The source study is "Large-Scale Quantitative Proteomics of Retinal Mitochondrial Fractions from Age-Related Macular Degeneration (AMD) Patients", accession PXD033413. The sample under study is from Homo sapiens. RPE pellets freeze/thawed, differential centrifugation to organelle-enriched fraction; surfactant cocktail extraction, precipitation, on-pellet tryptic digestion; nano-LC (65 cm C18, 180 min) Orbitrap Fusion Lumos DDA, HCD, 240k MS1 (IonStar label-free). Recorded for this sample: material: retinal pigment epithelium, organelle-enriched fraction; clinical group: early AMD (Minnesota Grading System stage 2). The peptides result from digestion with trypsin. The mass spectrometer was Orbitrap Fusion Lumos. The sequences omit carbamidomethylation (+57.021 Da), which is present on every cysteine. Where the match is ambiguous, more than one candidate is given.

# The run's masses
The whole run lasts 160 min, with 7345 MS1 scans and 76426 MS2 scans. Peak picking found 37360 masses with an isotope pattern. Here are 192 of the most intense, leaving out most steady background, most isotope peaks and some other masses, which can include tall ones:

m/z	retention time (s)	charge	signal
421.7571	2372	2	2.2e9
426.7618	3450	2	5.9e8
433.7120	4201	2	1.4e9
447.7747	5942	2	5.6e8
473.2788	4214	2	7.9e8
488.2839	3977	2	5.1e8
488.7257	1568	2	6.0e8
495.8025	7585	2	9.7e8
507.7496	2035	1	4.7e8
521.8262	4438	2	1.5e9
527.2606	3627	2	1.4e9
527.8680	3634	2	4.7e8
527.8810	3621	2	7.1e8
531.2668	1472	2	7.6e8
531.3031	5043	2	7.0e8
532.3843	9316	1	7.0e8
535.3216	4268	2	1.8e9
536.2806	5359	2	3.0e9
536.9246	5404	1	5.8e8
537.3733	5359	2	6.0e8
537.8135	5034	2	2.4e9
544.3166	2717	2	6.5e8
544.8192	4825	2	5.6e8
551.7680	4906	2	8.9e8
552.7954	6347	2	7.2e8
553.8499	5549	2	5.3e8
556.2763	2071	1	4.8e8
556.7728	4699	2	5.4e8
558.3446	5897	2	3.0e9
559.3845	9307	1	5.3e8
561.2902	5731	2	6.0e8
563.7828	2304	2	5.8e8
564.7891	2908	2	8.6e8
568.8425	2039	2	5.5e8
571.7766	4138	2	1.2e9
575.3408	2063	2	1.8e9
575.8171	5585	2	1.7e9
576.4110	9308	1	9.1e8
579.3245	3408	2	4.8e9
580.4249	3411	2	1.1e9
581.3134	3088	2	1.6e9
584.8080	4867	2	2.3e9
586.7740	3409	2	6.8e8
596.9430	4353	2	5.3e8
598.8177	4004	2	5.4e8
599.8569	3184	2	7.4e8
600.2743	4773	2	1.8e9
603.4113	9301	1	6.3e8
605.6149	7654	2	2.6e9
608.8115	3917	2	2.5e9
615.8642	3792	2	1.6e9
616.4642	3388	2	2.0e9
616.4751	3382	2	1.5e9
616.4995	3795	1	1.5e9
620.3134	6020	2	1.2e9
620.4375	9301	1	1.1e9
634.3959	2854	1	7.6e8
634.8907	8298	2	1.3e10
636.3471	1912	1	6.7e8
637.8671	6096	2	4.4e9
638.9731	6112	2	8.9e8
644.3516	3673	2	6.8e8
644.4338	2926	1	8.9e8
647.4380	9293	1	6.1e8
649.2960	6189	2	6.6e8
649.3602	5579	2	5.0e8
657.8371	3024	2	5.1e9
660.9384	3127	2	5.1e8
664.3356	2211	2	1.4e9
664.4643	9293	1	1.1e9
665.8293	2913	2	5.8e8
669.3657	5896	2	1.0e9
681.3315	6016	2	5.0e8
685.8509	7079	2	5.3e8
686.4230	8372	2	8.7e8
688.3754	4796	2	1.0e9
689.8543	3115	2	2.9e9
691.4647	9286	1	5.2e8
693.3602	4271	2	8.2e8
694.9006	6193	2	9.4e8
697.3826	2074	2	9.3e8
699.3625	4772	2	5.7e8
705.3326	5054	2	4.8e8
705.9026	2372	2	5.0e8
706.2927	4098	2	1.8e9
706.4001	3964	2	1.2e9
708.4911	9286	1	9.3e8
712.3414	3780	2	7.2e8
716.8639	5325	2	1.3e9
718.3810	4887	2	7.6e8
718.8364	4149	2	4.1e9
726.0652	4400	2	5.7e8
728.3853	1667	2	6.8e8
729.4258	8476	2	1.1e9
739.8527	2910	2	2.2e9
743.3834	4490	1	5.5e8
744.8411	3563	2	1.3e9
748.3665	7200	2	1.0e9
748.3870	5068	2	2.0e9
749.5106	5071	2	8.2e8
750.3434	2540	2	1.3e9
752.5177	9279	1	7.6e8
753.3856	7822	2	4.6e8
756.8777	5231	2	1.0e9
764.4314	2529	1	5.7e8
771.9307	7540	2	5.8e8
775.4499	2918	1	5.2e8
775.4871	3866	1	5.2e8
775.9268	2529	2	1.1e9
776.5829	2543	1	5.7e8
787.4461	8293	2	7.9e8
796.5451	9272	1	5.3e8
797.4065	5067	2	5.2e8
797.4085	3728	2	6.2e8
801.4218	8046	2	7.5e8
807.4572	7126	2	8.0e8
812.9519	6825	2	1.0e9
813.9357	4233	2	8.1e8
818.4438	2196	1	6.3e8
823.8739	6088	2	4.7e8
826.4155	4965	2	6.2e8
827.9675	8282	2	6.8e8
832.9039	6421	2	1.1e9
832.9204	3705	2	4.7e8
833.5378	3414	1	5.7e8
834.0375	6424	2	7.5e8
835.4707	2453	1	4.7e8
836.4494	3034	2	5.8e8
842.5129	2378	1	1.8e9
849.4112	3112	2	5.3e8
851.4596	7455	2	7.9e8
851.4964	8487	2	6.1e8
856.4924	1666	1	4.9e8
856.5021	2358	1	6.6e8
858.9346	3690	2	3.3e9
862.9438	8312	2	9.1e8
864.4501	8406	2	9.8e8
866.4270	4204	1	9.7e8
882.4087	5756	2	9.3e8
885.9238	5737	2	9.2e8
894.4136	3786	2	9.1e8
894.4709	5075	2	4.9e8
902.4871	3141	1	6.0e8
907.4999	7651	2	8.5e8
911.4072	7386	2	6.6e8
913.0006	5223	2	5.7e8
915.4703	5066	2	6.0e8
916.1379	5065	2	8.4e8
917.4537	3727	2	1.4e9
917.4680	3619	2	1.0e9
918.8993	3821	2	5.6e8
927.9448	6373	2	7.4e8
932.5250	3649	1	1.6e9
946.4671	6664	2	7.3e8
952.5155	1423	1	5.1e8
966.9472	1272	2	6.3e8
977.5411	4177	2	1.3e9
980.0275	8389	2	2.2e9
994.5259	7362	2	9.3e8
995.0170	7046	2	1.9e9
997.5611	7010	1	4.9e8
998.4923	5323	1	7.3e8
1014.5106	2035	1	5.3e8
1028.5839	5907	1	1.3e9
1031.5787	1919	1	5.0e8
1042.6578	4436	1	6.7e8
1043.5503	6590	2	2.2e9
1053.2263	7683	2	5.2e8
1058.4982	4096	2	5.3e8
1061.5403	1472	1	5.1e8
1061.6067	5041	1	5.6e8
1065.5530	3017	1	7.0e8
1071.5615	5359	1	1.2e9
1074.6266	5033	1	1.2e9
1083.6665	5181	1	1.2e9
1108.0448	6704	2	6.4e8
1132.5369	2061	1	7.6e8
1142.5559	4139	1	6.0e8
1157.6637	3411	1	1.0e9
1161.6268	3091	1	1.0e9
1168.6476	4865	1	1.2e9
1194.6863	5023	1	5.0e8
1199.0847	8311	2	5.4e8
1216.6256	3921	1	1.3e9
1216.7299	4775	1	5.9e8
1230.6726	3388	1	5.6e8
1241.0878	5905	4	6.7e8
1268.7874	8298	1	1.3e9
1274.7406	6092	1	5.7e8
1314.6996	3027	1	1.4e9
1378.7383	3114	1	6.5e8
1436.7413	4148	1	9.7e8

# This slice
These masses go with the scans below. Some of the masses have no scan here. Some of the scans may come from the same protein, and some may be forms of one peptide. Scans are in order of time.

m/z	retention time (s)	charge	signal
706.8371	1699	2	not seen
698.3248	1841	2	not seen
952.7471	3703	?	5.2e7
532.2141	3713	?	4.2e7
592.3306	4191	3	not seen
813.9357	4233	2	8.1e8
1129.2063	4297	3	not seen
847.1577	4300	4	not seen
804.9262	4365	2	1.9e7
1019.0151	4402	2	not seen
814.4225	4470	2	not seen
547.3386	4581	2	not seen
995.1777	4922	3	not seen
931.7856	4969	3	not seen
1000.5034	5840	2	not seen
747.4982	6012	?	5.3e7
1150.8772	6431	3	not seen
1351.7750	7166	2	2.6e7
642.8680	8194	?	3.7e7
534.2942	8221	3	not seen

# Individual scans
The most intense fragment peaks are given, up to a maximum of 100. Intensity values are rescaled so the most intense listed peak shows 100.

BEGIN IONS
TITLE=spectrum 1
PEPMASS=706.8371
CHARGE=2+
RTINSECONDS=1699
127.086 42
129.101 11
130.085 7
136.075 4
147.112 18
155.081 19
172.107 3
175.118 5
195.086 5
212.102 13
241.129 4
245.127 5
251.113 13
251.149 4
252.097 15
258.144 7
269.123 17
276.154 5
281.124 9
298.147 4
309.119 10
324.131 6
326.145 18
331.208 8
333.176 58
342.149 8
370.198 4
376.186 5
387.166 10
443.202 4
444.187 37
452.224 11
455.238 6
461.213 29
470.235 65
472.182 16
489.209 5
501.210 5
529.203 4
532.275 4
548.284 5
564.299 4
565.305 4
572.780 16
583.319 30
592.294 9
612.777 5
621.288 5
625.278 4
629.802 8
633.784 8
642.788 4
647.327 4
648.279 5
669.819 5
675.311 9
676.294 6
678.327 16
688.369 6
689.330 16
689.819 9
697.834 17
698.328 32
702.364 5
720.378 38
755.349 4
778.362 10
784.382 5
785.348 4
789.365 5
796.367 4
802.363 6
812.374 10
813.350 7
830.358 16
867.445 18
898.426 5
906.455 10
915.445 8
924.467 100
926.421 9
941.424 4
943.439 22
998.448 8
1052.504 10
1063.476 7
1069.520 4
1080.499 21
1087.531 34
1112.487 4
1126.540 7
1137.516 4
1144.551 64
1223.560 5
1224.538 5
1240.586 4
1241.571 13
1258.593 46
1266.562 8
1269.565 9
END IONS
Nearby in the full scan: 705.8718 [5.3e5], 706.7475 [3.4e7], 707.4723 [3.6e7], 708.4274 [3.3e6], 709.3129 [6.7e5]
Peak assignments:
y1+ +K: 147.11
y2+ +E: 276.15
y3+ +G: 333.18
y4+ +H: 470.24
y5+ +L: 583.32
y6+ +H: 720.38
y7+ +F: 867.45
y8+ +G: 924.47
y9+ +Y: 1087.53
y10+ +G: 1144.55
y10++: 572.78
y11+ +N: 1258.59
y11++: 629.80
y12++ +P: 678.33
b2+ +GP: 155.08
b3+ +N: 269.12
b4+ +G: 326.15
b5+ +Y: 489.21
b8+ +GFH: 830.36
b9+ +L: 943.44
b10+ +H: 1080.50
b11+ +G: 1137.52
b12+ +E: 1266.56
b12++: 633.78
y1-H2O+: 129.10
y1-NH3+: 130.09
y2-H2O+: 258.14
y4-H2O+: 452.22
y5-H2O+: 565.31
y6-H2O+: 702.36
y8-H2O+: 906.46
y9-H2O+: 1069.52
y10-H2O+: 1126.54
y11-H2O+: 1240.59
y11-NH3+: 1241.57
y11-NH3++: 621.29
y12-NH3++: 669.82
b3-H2O+: 251.11
b3-NH3+: 252.10
b4-NH3+: 309.12
b5-NH3+: 472.18
b6-NH3+: 529.20
b9-NH3+: 926.42
b10-NH3+: 1063.48
b12-NH3++: 625.28
a2+: 127.09
a3+: 241.13
a5+: 461.21
a8+: 802.36
a9+: 915.45
a10+: 1052.50
precursor-H2O++: 697.83
precursor-NH3++: 698.33
int HG: 195.09
int PN: 212.10
int HL: 251.15
int HGE: 324.13
int GFHL: 455.24
Imm-Y: 136.08
Interpretation: GPNGYGFHLHGEK, firm, 99%

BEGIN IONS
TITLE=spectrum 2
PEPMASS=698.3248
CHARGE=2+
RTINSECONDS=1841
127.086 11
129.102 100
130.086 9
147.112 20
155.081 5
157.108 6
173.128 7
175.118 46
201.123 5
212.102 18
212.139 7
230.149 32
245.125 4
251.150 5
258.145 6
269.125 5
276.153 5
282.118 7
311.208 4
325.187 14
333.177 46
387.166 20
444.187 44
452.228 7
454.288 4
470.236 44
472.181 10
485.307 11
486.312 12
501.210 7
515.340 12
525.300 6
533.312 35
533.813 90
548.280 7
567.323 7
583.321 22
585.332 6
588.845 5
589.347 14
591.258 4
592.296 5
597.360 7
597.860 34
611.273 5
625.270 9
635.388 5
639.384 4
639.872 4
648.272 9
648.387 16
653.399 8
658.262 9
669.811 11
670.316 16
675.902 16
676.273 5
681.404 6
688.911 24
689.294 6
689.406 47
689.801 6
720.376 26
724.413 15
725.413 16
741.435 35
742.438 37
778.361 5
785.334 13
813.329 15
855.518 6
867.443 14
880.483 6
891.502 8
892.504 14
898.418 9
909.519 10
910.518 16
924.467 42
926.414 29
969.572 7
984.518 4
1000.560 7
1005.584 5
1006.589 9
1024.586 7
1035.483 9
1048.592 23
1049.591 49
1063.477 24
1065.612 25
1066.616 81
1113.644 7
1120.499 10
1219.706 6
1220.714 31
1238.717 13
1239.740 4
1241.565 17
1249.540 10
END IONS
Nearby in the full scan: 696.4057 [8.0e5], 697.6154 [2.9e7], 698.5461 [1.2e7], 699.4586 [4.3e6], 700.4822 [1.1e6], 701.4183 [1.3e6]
Against scan 1, the neutral mass is about 17.02 Da lighter. The peaks in common include scan 1's y1+, y2+, y3+, y4+, y5+, y6+, y7+ and y8+. Shifted by that mass: scan 1's b5+ to 472.18, b8+ to 813.33, b9+ to 926.41, b10+ to 1063.48, b11+ to 1120.50.
Peak assignments:
y1+ +K: 147.11
y2+ +E: 276.15
y3+ +G: 333.18
y4+ +H: 470.24
y5+ +L: 583.32
y6+ +H: 720.38
y7+ +F: 867.44
y8+ +G: 924.47
y11+ +N(-17.03)GY: 1241.57
y12++ +P: 669.81
b2+ +GP: 155.08
b5+ +N(-17.03)GY: 472.18
b7+ +GF: 676.27
b8+ +H: 813.33
b9+ +L: 926.41
b10+ +H: 1063.48
b11+ +G: 1120.50
b12+ +E: 1249.54
b12++: 625.27
y1-H2O+: 129.10
y1-NH3+: 130.09
y2-H2O+: 258.15
y4-H2O+: 452.23
b7-H2O+: 658.26
a2+: 127.09
a5+: 444.19
a7+: 648.27
a8+: 785.33
a9+: 898.42
a10+: 1035.48
precursor-NH3++: 689.80
y12++ M+1: 670.32
Interpretation: GPN(-17.03)GYGFHLHGEK, tentative, 55%

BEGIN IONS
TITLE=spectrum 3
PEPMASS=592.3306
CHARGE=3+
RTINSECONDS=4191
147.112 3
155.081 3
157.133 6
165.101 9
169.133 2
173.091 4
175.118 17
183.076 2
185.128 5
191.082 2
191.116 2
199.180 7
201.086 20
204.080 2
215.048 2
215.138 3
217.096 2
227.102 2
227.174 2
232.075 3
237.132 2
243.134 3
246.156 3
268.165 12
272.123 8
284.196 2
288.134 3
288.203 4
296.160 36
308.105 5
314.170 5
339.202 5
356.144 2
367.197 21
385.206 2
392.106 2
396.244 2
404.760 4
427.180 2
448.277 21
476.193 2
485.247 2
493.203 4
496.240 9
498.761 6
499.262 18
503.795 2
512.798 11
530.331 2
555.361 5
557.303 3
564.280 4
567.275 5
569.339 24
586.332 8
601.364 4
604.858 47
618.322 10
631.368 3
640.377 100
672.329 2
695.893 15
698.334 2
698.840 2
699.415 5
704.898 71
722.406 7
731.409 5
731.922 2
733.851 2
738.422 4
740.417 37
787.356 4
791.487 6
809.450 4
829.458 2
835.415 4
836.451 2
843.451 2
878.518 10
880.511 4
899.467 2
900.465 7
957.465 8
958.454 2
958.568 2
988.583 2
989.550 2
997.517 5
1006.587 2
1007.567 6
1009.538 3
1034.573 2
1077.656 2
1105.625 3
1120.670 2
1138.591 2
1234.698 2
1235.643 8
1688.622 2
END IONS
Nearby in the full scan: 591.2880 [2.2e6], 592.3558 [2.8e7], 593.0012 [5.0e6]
Peak assignments: none
Interpretation: not identified

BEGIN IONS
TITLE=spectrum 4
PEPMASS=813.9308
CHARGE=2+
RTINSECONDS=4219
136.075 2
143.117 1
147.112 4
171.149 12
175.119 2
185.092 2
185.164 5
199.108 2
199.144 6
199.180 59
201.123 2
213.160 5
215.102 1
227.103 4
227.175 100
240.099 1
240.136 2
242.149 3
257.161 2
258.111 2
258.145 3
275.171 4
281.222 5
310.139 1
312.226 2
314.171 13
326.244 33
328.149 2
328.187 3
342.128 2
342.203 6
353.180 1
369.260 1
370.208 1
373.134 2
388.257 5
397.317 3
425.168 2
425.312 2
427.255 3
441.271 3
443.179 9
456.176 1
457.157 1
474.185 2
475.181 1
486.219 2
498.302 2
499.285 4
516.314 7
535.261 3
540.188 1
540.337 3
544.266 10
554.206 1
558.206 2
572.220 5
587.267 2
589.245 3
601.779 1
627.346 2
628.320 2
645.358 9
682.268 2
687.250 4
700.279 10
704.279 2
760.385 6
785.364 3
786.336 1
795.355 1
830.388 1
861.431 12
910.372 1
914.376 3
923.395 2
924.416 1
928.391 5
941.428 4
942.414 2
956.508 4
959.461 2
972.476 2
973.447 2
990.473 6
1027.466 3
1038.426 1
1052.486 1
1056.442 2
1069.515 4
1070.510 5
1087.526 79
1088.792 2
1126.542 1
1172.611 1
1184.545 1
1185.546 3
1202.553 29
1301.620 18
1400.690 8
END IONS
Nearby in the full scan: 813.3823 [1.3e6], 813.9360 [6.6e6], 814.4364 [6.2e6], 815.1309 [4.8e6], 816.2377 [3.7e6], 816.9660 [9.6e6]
Peak assignments:
y1+ +K: 147.11
y2+ +Q: 275.17
y3+ +L: 388.26
y4+ +Q: 516.31
y5+ +E: 645.36
y6+ +D: 760.39
y7+ +T: 861.43
y8+ +E: 990.47
y9+ +P: 1087.53
y9++: 544.27
y10+ +D: 1202.55
y10++: 601.78
y11+ +V: 1301.62
y12+ +V: 1400.69
b2+ +LL: 227.18
b3+ +V: 326.24
b4+ +V: 425.31
b5+ +D: 540.34
y2-H2O+: 257.16
y2-NH3+: 258.15
y4-H2O+: 498.30
y4-NH3+: 499.29
y5-H2O+: 627.35
y8-NH3+: 973.45
y9-H2O+: 1069.52
y9-H2O++: 535.26
y10-H2O+: 1184.55
a2+: 199.18
a4+: 397.32
int VV-CO: 171.15
int LV-CO: 185.16
int PE-CO: 199.11
int VV: 199.14
int LV: 213.16
int VD: 215.10
int PE: 227.10
int EQ-H2O: 240.10
int QL: 242.15
int EQ: 258.11
int PET-H2O: 310.14
int LVV: 312.23
int VVD: 314.17
int PET: 328.15
int DPE: 342.13
int QLQ: 370.21
int DEQ: 373.13
int LVVD: 427.26
int DPET: 443.18
int TDEQ: 474.19
int DEQL: 486.22
int PETDE: 572.22
int PETDEQ: 700.28
y9-H2O+ M+1: 1070.51
Interpretation: LLVVDPETDEQLQK, firm, 99%

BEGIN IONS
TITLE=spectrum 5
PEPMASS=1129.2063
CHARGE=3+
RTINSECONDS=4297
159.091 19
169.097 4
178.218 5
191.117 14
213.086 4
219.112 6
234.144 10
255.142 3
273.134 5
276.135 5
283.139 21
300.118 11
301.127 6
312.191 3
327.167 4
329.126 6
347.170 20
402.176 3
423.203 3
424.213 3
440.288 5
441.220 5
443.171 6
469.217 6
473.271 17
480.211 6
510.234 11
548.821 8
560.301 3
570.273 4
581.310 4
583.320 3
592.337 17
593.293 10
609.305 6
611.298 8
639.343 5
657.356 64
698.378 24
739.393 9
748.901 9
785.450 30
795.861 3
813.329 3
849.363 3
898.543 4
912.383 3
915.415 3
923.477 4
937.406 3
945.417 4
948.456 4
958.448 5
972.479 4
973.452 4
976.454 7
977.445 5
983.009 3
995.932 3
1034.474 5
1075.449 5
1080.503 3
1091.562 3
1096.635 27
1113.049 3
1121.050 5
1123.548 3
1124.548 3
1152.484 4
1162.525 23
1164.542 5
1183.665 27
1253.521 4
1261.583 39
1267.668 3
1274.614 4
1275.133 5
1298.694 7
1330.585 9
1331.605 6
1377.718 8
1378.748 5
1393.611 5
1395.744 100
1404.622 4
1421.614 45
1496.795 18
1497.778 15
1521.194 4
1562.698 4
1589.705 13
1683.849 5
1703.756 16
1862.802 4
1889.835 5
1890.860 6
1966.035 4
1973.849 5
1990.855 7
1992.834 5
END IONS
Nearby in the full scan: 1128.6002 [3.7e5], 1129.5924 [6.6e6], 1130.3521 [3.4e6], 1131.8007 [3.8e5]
Peak assignments:
y2+ +SK: 234.14
y5+ +PAA: 473.27
y6+ +S: 560.30
y7+ +P: 657.36
y8+ +K: 785.45
y9+ +I: 898.54
y11+ +PT: 1096.64
y11++: 548.82
y12+ +S: 1183.67
y12++: 592.34
y13+ +D: 1298.69
y14+ +P: 1395.74
y14++: 698.38
y15+ +T: 1496.80
y15++: 748.90
y19++: 983.01
b2+ +AF: 219.11
b3+ +Q: 347.17
b4+ +Y: 510.23
b5+ +V: 609.31
b8+ +ETH: 976.45
b10+ +GE: 1162.53
b11+ +V: 1261.58
b12+ +C: 1421.61
b14+ +PA: 1589.71
b15+ +N: 1703.76
b16+ +W: 1889.84
b16++: 945.42
b17++ +T: 995.93
y7-H2O+: 639.34
b8-H2O+: 958.45
b17-NH3+: 1973.85
a2+: 191.12
a5+: 581.31
a8+: 948.46
a12+: 1393.61
int PA: 169.10
int PD: 213.09
int NW-CO: 273.13
int FQ: 276.14
int PAN: 283.14
int PDS: 300.12
int NW: 301.13
int PTI: 312.19
int SPAA: 327.17
int CPA: 329.13
int NWT: 402.18
int PTIK: 440.29
int CPAN: 443.17
int PANW: 469.22
int PDSPTI: 611.30
Imm-W: 159.09
Interpretation: AFQYVETHGEVCPANWTPDSPTIKPSPAASK, firm, 99%

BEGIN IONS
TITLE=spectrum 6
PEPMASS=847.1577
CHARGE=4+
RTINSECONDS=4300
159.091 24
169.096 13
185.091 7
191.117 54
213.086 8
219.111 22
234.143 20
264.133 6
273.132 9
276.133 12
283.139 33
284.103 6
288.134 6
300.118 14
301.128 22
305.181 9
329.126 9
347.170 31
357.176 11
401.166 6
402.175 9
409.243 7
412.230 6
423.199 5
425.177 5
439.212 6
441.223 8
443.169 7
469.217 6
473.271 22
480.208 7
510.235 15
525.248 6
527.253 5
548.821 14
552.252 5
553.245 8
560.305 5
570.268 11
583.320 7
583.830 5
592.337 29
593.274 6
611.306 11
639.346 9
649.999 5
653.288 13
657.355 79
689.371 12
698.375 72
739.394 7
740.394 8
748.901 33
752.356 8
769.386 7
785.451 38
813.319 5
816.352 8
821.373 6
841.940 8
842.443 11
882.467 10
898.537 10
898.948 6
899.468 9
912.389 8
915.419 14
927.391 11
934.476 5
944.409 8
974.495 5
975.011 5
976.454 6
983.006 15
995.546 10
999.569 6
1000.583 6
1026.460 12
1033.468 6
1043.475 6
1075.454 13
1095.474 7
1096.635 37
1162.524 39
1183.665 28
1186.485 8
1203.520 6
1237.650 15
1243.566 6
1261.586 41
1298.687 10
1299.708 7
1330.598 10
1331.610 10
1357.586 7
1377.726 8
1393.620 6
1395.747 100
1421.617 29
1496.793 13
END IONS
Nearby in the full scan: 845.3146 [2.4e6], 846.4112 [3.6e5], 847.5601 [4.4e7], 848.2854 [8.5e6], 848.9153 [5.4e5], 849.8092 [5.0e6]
Same neutral mass as scan 5, at another charge and at about the same time. Recurring here: scan 5's y12+, y12++, y13+, y14+, y14++, y15+, y15++ and y19++.
Peak assignments:
y2+ +SK: 234.14
y3+ +A: 305.18
y5+ +PA: 473.27
y6+ +S: 560.31
y7+ +P: 657.36
y8+ +K: 785.45
y9+ +I: 898.54
y10+ +T: 999.57
y11+ +P: 1096.64
y11++: 548.82
y12+ +S: 1183.67
y12++: 592.34
y13+ +D: 1298.69
y14+ +P: 1395.75
y14++: 698.38
y15+ +T: 1496.79
y15++: 748.90
y16++ +W: 841.94
y18++ +AN: 934.48
y19++ +P: 983.01
b2+ +AF: 219.11
b3+ +Q: 347.17
b4+ +Y: 510.24
b8+: 976.45
b9+ +G: 1033.47
b10+ +E: 1162.52
b11+ +V: 1261.59
b12+ +C: 1421.62
y7-H2O+: 639.35
y12-NH3++: 583.83
y14-H2O+: 1377.73
y14-H2O++: 689.37
y15-NH3++: 740.39
y19-NH3++: 974.50
b7-H2O+: 821.37
b11-H2O+: 1243.57
a2+: 191.12
a12+: 1393.62
int PA: 169.10
int SP: 185.09
int PD: 213.09
int NW-CO: 273.13
int FQ: 276.13
int PAN: 283.14
int WT: 288.13
int PDS: 300.12
int NW: 301.13
int CPA: 329.13
int TPDS: 401.17
int NWT: 402.18
int HGEV: 423.20
int ETHG: 425.18
int CPAN: 443.17
int PANW: 469.22
int PANWT: 570.27
int PDSPTI: 611.31
Imm-W: 159.09
y16++ M+1: 842.44
Interpretation: AFQYVETHGEVCPANWTPDSPTIKPSPAASK, firm, 99%

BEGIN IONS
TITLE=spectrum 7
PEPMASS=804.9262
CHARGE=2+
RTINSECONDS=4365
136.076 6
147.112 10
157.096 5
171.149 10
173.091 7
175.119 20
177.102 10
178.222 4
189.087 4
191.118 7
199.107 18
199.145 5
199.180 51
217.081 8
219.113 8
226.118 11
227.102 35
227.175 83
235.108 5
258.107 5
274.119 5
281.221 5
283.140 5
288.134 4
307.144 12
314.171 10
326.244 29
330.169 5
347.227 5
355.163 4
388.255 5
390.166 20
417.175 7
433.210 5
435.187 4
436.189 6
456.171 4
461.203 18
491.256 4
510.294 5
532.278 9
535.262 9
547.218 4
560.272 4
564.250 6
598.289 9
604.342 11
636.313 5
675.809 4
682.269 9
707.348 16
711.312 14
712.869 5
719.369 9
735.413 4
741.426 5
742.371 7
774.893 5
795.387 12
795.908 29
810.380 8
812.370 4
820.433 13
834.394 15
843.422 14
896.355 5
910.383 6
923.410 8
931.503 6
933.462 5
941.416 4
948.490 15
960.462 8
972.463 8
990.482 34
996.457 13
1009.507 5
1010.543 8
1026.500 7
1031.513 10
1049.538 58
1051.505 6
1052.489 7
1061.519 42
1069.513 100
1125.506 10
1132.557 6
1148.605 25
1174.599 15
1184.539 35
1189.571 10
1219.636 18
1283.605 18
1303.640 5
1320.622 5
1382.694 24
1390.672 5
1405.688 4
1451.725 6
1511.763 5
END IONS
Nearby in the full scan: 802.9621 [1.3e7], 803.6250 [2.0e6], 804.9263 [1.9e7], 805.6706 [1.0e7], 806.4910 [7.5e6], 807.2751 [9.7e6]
Compared with scan 4, this peptide measures about 18.01 Da lighter. The peaks in common include scan 4's b2+, b3+, y1+ and y3+. Moved by the same mass, divided by the ion's charge: scan 4's y6+ to 742.37, y7+ to 843.42, y8+ to 972.46, y9+ to 1069.51, y9++ to 535.26.
Peak assignments:
y1+ +K: 147.11
y3+ +LQ: 388.26
y6+ +D(-18.01)EQ: 742.37
y7+ +T: 843.42
y8+ +E: 972.46
y9+ +P: 1069.51
y9++: 535.26
y10+ +D: 1184.54
y11+ +V: 1283.61
b2+ +LL: 227.18
b3+ +V: 326.24
y9-H2O+: 1051.51
y9-NH3+: 1052.49
a2+: 199.18
int VVD: 314.17
int TD(-18.01)EQ: 456.17
int PETD(-18.01)EQ: 682.27
Interpretation: LLVVDPETD(-18.01)EQLQK, fair, 75%; alternatively LLVVDPETDE(-18.01)QLQK, speculative, 10%
The doubt is over which residue is modified.

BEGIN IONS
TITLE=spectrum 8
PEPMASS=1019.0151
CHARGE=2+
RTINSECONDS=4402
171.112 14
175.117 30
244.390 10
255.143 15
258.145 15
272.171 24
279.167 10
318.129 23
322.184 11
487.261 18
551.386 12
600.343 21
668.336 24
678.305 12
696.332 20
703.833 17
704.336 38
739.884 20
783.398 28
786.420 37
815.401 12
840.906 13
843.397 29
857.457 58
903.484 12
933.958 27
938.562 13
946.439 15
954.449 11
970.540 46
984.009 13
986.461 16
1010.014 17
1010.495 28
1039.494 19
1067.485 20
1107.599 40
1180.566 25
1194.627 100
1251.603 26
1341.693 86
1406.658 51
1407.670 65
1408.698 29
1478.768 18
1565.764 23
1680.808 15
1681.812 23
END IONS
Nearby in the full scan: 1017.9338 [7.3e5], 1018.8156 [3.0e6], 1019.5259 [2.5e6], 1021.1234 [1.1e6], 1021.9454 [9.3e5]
Peak assignments:
y1+ +R: 175.12
y2+ +P: 272.17
y4+ +NT: 487.26
y5+ +I: 600.34
y6+ +W: 786.42
y7+ +A: 857.46
y8+ +L: 970.54
y9+ +H: 1107.60
y10+ +S: 1194.63
y11+ +F: 1341.69
y12+ +H: 1478.77
y12++: 739.88
y13+ +S: 1565.76
y13++: 783.40
y14+ +D: 1680.81
y14++: 840.91
y16++ +SV: 933.96
b2+ +AV: 171.11
b3+ +S: 258.15
b7+: 696.33
b8+ +F: 843.40
b10+ +SH: 1067.49
b11+ +L: 1180.57
b12+ +A: 1251.60
y2-NH3+: 255.14
b7-H2O+: 678.31
a7+: 668.34
a8+: 815.40
a10+: 1039.49
precursor-H2O++: 1010.01
precursor-NH3++: 1010.50
int HLA: 322.18
y14+ M+1: 1681.81
Interpretation: AVSVDSHFSHLAWINTPR, firm, 99%

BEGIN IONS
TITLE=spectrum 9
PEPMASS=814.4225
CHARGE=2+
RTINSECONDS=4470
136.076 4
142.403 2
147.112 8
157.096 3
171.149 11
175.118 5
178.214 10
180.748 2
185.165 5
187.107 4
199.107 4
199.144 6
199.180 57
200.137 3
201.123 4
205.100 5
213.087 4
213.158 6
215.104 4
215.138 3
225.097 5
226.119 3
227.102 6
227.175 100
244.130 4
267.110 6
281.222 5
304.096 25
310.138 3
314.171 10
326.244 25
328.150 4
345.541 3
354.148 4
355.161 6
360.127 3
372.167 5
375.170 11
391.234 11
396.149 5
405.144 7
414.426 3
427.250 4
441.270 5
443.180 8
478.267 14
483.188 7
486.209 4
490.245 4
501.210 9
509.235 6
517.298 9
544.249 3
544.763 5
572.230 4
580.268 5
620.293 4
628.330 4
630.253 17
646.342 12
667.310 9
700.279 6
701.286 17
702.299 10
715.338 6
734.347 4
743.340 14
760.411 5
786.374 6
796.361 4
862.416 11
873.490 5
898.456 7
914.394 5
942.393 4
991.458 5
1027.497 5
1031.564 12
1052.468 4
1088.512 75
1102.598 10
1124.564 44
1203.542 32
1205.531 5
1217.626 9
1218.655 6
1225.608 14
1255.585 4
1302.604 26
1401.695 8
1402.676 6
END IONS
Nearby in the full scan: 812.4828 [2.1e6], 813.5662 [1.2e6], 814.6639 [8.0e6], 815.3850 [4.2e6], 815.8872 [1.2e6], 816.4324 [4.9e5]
Against scan 4, this peptide measures about 0.98 Da heavier. The peaks in common include that scan's b2+, b3+ and y1+. Shifted by that mass: that scan's y4+ to 517.30, y5+ to 646.34, y7+ to 862.42, y8+ to 991.46, y9+ to 1088.51.
Peak assignments:
y1+ +K: 147.11
y4+ +QLQ(+0.98): 517.30
y5+ +E: 646.34
y7+ +TD: 862.42
y8+ +E: 991.46
y9+ +P: 1088.51
y9++: 544.76
y10+ +D: 1203.54
y11+ +V: 1302.60
b2+ +LL: 227.18
b3+ +V: 326.24
y5-H2O+: 628.33
a2+: 199.18
int VV-CO: 171.15
int LV-CO: 185.17
int VD-CO: 187.11
int PE-CO: 199.11
int VV: 199.14
int DP: 213.09
int LV: 213.16
int VD: 215.10
int PE: 227.10
int PET-H2O: 310.14
int VVD: 314.17
int PET: 328.15
int DPET: 443.18
int PETDEQ: 700.28
Interpretation: LLVVDPETDEQLQ(+0.98)K, tentative, 60%; alternatively LLVVDPETDEQ(+0.98)LQK, speculative, 35%
The doubt is over which residue is modified.

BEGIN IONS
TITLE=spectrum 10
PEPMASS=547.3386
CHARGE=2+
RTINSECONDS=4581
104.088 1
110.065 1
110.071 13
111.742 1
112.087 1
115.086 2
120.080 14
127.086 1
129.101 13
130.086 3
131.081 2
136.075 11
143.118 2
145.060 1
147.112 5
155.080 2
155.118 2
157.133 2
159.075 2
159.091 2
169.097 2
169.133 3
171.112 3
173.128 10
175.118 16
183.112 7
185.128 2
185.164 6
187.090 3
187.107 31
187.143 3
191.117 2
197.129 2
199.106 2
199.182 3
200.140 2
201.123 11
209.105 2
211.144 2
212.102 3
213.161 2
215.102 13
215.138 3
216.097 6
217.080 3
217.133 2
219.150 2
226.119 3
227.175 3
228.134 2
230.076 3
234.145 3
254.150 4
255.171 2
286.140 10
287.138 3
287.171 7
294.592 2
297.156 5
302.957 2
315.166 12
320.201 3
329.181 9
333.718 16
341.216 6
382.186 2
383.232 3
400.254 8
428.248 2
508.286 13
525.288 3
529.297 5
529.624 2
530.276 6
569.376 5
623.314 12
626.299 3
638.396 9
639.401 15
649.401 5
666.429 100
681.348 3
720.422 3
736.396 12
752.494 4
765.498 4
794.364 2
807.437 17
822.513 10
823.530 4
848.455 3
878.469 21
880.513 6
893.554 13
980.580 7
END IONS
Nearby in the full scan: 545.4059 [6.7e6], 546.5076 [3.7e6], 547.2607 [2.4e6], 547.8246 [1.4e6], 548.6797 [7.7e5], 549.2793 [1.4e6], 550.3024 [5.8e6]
Peak assignments:
y1+ +R: 175.12
y5+: 569.38
y6+ +P: 666.43
y6++: 333.72
y7+ +V: 765.50
y8+ +G: 822.51
y9+ +A: 893.55
y10+ +S: 980.58
b2+ +LS: 201.12
b4+ +AG: 329.18
b5+ +V: 428.25
y6-NH3+: 649.40
b2-H2O+: 183.11
b3-H2O+: 254.15
a2+: 173.13
a5+: 400.25
int SAG: 216.10
int AGV: 228.13
int SAGV: 315.17
Imm-R-NH3: 112.09
Interpretation: LSAGVPPLAIR, firm, 99%

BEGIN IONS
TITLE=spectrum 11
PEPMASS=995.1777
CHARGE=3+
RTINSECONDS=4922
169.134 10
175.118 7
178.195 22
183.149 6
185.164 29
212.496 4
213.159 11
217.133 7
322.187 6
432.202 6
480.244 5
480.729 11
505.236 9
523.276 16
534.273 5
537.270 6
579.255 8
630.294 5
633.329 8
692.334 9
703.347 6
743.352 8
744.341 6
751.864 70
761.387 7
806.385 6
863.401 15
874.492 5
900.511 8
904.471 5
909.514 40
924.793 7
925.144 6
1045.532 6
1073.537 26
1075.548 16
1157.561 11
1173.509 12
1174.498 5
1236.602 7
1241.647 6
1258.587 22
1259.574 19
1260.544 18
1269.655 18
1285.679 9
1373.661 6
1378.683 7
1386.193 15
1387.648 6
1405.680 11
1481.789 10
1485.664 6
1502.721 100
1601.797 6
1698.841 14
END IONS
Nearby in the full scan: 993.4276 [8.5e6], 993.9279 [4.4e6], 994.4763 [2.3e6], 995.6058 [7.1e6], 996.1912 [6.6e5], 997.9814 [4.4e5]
Peak assignments:
y1+ +R: 175.12
y4+ +ENS: 505.24
y5+ +K: 633.33
y6+ +Q: 761.39
y10+: 1157.56
y11+ +T: 1258.59
y12+ +F: 1405.68
y12++: 703.35
y13+ +P: 1502.72
y13++: 751.86
y14+ +V: 1601.80
y15+ +P: 1698.84
y25++: 1386.19
b2+ +VI: 213.16
b8+: 904.47
b10+ +NG: 1075.55
b12+ +PL: 1285.68
b14+ +PV: 1481.79
y12-H2O+: 1387.65
y13-NH3++: 743.35
a2+: 185.16
int PSQEH: 579.26
int PSQEHL: 692.33
Interpretation: VIPSQEHLNGPLPVPFTN(-17.03)GEIQKENSR, fair, 70%

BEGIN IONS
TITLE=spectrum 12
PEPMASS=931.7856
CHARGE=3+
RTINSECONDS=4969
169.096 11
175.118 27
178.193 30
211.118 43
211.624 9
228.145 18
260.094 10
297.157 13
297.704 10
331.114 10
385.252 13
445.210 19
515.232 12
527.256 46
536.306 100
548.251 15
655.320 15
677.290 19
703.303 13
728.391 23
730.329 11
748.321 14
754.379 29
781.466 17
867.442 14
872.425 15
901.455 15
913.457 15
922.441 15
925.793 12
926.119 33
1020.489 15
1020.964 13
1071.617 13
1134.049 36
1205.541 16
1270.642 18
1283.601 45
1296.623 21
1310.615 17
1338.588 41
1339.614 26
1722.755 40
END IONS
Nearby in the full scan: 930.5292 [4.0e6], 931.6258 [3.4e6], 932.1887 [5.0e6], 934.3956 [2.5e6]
Peak assignments:
y1+ +R: 175.12
y3+ +PL: 385.25
y9+: 1071.62
y9++: 536.31
y13++: 728.39
y17++: 1020.49
y19++ +QV: 1134.05
y22++ +PSD: 1283.60
b2+ +AR: 228.15
b5+ +PSD: 527.26
b6+ +Q: 655.32
b7+ +V: 754.38
b8+ +F: 901.46
b11+ +CYN: 1338.59
b15+: 1722.76
y7-NH3+: 781.47
y11-NH3+: 1270.64
b2-NH3+: 211.12
precursor-H2O+++: 925.79
precursor-NH3+++: 926.12
int PA: 169.10
Interpretation: ARPSDQVFCYNPATDSWSAVRPLR, good, 90%

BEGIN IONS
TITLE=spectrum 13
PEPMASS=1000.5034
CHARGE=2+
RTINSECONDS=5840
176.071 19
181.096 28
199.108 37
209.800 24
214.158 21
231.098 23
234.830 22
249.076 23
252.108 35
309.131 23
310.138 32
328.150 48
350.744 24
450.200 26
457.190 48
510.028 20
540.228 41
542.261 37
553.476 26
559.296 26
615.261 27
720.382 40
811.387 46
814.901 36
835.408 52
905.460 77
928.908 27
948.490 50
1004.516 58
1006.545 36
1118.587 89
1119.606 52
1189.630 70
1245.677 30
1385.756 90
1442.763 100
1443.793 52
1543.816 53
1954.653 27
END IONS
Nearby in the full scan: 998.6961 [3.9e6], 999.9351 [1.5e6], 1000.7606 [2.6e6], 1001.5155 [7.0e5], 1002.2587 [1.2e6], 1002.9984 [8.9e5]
Peak assignments:
y6+: 720.38
y7+ +D: 835.41
y8+ +L: 948.49
y10+ +GI: 1118.59
y11+ +A: 1189.63
y13+ +PV: 1385.76
y14+ +G: 1442.76
y15+ +T: 1543.82
b2+ +PT: 199.11
b3+ +E: 328.15
b4+ +E: 457.19
b6+ +TG: 615.26
b8+ +PV: 811.39
b2-H2O+: 181.10
b3-H2O+: 310.14
b5-H2O+: 540.23
int TE: 231.10
Interpretation: PTEETGPVAGILDTETLEK, firm, 99%

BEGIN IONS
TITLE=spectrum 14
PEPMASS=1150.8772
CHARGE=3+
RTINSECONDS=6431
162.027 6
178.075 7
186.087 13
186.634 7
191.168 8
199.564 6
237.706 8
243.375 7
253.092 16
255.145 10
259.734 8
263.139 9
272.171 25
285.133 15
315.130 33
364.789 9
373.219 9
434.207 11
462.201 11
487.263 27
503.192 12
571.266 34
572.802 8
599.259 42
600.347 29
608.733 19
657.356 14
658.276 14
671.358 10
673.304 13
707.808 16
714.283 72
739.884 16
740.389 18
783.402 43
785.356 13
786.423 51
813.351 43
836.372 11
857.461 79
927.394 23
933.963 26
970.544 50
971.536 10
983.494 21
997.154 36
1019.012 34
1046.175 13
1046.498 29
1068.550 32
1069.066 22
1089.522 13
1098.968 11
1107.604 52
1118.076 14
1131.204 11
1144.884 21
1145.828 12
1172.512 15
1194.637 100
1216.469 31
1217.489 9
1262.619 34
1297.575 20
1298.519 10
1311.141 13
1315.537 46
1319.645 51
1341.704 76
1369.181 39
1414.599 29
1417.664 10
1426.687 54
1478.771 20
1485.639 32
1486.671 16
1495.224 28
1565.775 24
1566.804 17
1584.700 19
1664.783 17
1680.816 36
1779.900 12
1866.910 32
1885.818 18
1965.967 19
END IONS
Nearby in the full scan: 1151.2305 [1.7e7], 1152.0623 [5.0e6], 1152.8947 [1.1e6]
Against scan 8, this peptide measures about 1413.59 Da heavier. The peaks in common include that scan's y10+, y11+, y12+, y12++, y13+, y13++, y14+ and y16++. Shifted by that mass: scan 8's b2+ to 1584.70 (b14+ here).
Peak assignments:
y2+ +PR: 272.17
y3+ +T: 373.22
y4+ +N: 487.26
y5+ +I: 600.35
y6+ +W: 786.42
y7+ +A: 857.46
y8+ +L: 970.54
y9+ +H: 1107.60
y10+ +S: 1194.64
y11+ +F: 1341.70
y11++: 671.36
y12+ +H: 1478.77
y12++: 739.88
y13+ +S: 1565.78
y13++: 783.40
y14+ +D: 1680.82
y15+ +V: 1779.90
y16+ +S: 1866.91
y16++: 933.96
y17+ +V: 1965.97
y17++: 983.49
y18++ +A: 1019.01
y19++ +V: 1068.55
y20++ +V: 1118.08
y22++ +CE: 1262.62
y23++ +N: 1319.65
y24++ +V: 1369.18
y25++ +D: 1426.69
y26++ +H: 1495.22
y27+++ +F: 1046.18
b2+ +AN: 186.09
b3+ +E: 315.13
b4+ +F: 462.20
b5+ +H: 599.26
b6+ +D: 714.28
b7+ +V: 813.35
b8+ +N: 927.39
b10+ +CE: 1216.47
b10++: 608.73
b11+ +V: 1315.54
b11++: 658.28
b12+ +V: 1414.60
b12++: 707.81
b13+ +A: 1485.64
b14+ +V: 1584.70
b15++ +S: 836.37
b17+ +VD: 1885.82
b21++: 1172.51
b23++ +HL: 1297.58
y2-NH3+: 255.15
y23-NH3++: 1311.14
y25-H2O++: 1417.66
b11-NH3+: 1298.52
a7+: 785.36
precursor-H2O+++: 1144.88
int HD: 253.09
int FH: 285.13
int VNCE: 503.19
y12++ M+1: 740.39
Interpretation: ANEFHDVNCEVVAVSVDSHFSHLAWINTPR, firm, 99%

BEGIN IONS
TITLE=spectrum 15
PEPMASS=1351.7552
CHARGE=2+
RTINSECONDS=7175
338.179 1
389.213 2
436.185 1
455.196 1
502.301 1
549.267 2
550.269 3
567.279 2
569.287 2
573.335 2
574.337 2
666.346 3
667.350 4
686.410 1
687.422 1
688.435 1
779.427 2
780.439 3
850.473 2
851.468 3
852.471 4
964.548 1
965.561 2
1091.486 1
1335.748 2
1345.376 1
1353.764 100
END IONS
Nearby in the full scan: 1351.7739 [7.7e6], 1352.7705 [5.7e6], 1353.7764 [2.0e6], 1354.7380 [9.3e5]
Peak assignments: none
Interpretation: no peptide assigned

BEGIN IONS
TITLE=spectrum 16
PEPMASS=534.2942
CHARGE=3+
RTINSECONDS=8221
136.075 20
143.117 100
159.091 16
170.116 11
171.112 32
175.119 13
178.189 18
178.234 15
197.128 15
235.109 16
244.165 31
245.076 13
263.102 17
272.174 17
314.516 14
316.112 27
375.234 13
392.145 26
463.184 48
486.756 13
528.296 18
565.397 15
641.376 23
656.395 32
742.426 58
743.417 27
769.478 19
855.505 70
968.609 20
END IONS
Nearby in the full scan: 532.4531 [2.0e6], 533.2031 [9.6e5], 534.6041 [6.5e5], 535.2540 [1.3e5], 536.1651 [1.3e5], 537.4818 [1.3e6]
Peak assignments:
y2+ +PK: 244.17
y4+ +FH: 528.30
y5+ +I: 641.38
y6+ +T: 742.43
y7+ +L: 855.51
b2+ +AV: 171.11
a2+: 143.12
int FD-CO: 235.11
int DE: 245.08
int FD: 263.10
int DEA: 316.11
int FDE: 392.15
int FDEA: 463.18
Interpretation: AVFDEAILTIFHPK, firm, 99%

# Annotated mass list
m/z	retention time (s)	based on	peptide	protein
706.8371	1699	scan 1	GPNGYGFHLHGEK	NHERF1
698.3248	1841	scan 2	GPN(-17.03)GYGFHLHGEK (uncertain)	NHERF1, if the peptide is right
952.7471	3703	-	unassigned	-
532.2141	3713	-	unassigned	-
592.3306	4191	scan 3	unassigned	-
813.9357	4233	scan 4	LLVVDPETDEQLQK	NHERF1
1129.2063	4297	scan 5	AFQYVETHGEVCPANWTPDSPTIKPSPAASK	PRDX3
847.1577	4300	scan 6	AFQYVETHGEVCPANWTPDSPTIKPSPAASK	PRDX3
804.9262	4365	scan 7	LLVVDPETD(-18.01)EQLQK (site uncertain)	NHERF1
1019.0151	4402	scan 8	AVSVDSHFSHLAWINTPR	PRDX3
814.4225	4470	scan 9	LLVVDPETDEQLQ(+0.98)K (site uncertain)	NHERF1
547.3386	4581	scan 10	LSAGVPPLAIR	PLXNB3
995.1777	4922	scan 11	VIPSQEHLNGPLPVPFTN(-17.03)GEIQKENSR (uncertain)	NHERF1, if the peptide is right
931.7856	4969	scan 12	ARPSDQVFCYNPATDSWSAVRPLR	KBTBD11
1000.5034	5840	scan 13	PTEETGPVAGILDTETLEK	PLEC
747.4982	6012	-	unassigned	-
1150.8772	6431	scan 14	ANEFHDVNCEVVAVSVDSHFSHLAWINTPR	PRDX3
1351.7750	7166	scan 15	unassigned	-
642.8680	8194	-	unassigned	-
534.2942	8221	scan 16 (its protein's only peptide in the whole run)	AVFDEAILTIFHPK	RHOJ (rests on one peptide)

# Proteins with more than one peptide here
- Scans 1, 4, 7 and 9: 2 peptides of Na(+)/H(+) exchange regulatory cofactor NHE-RF1 (NHERF1, O14745). These scans cover residues 20-32 and 88-101 of its 358 residues. Scans 2 and 11 may belong here too.
- Scans 5, 6, 8 and 14: 3 peptides of Thioredoxin-dependent peroxide reductase, mitochondrial (PRDX3, P30048). These scans cover residues 119-148 and 218-248 of its 256 residues.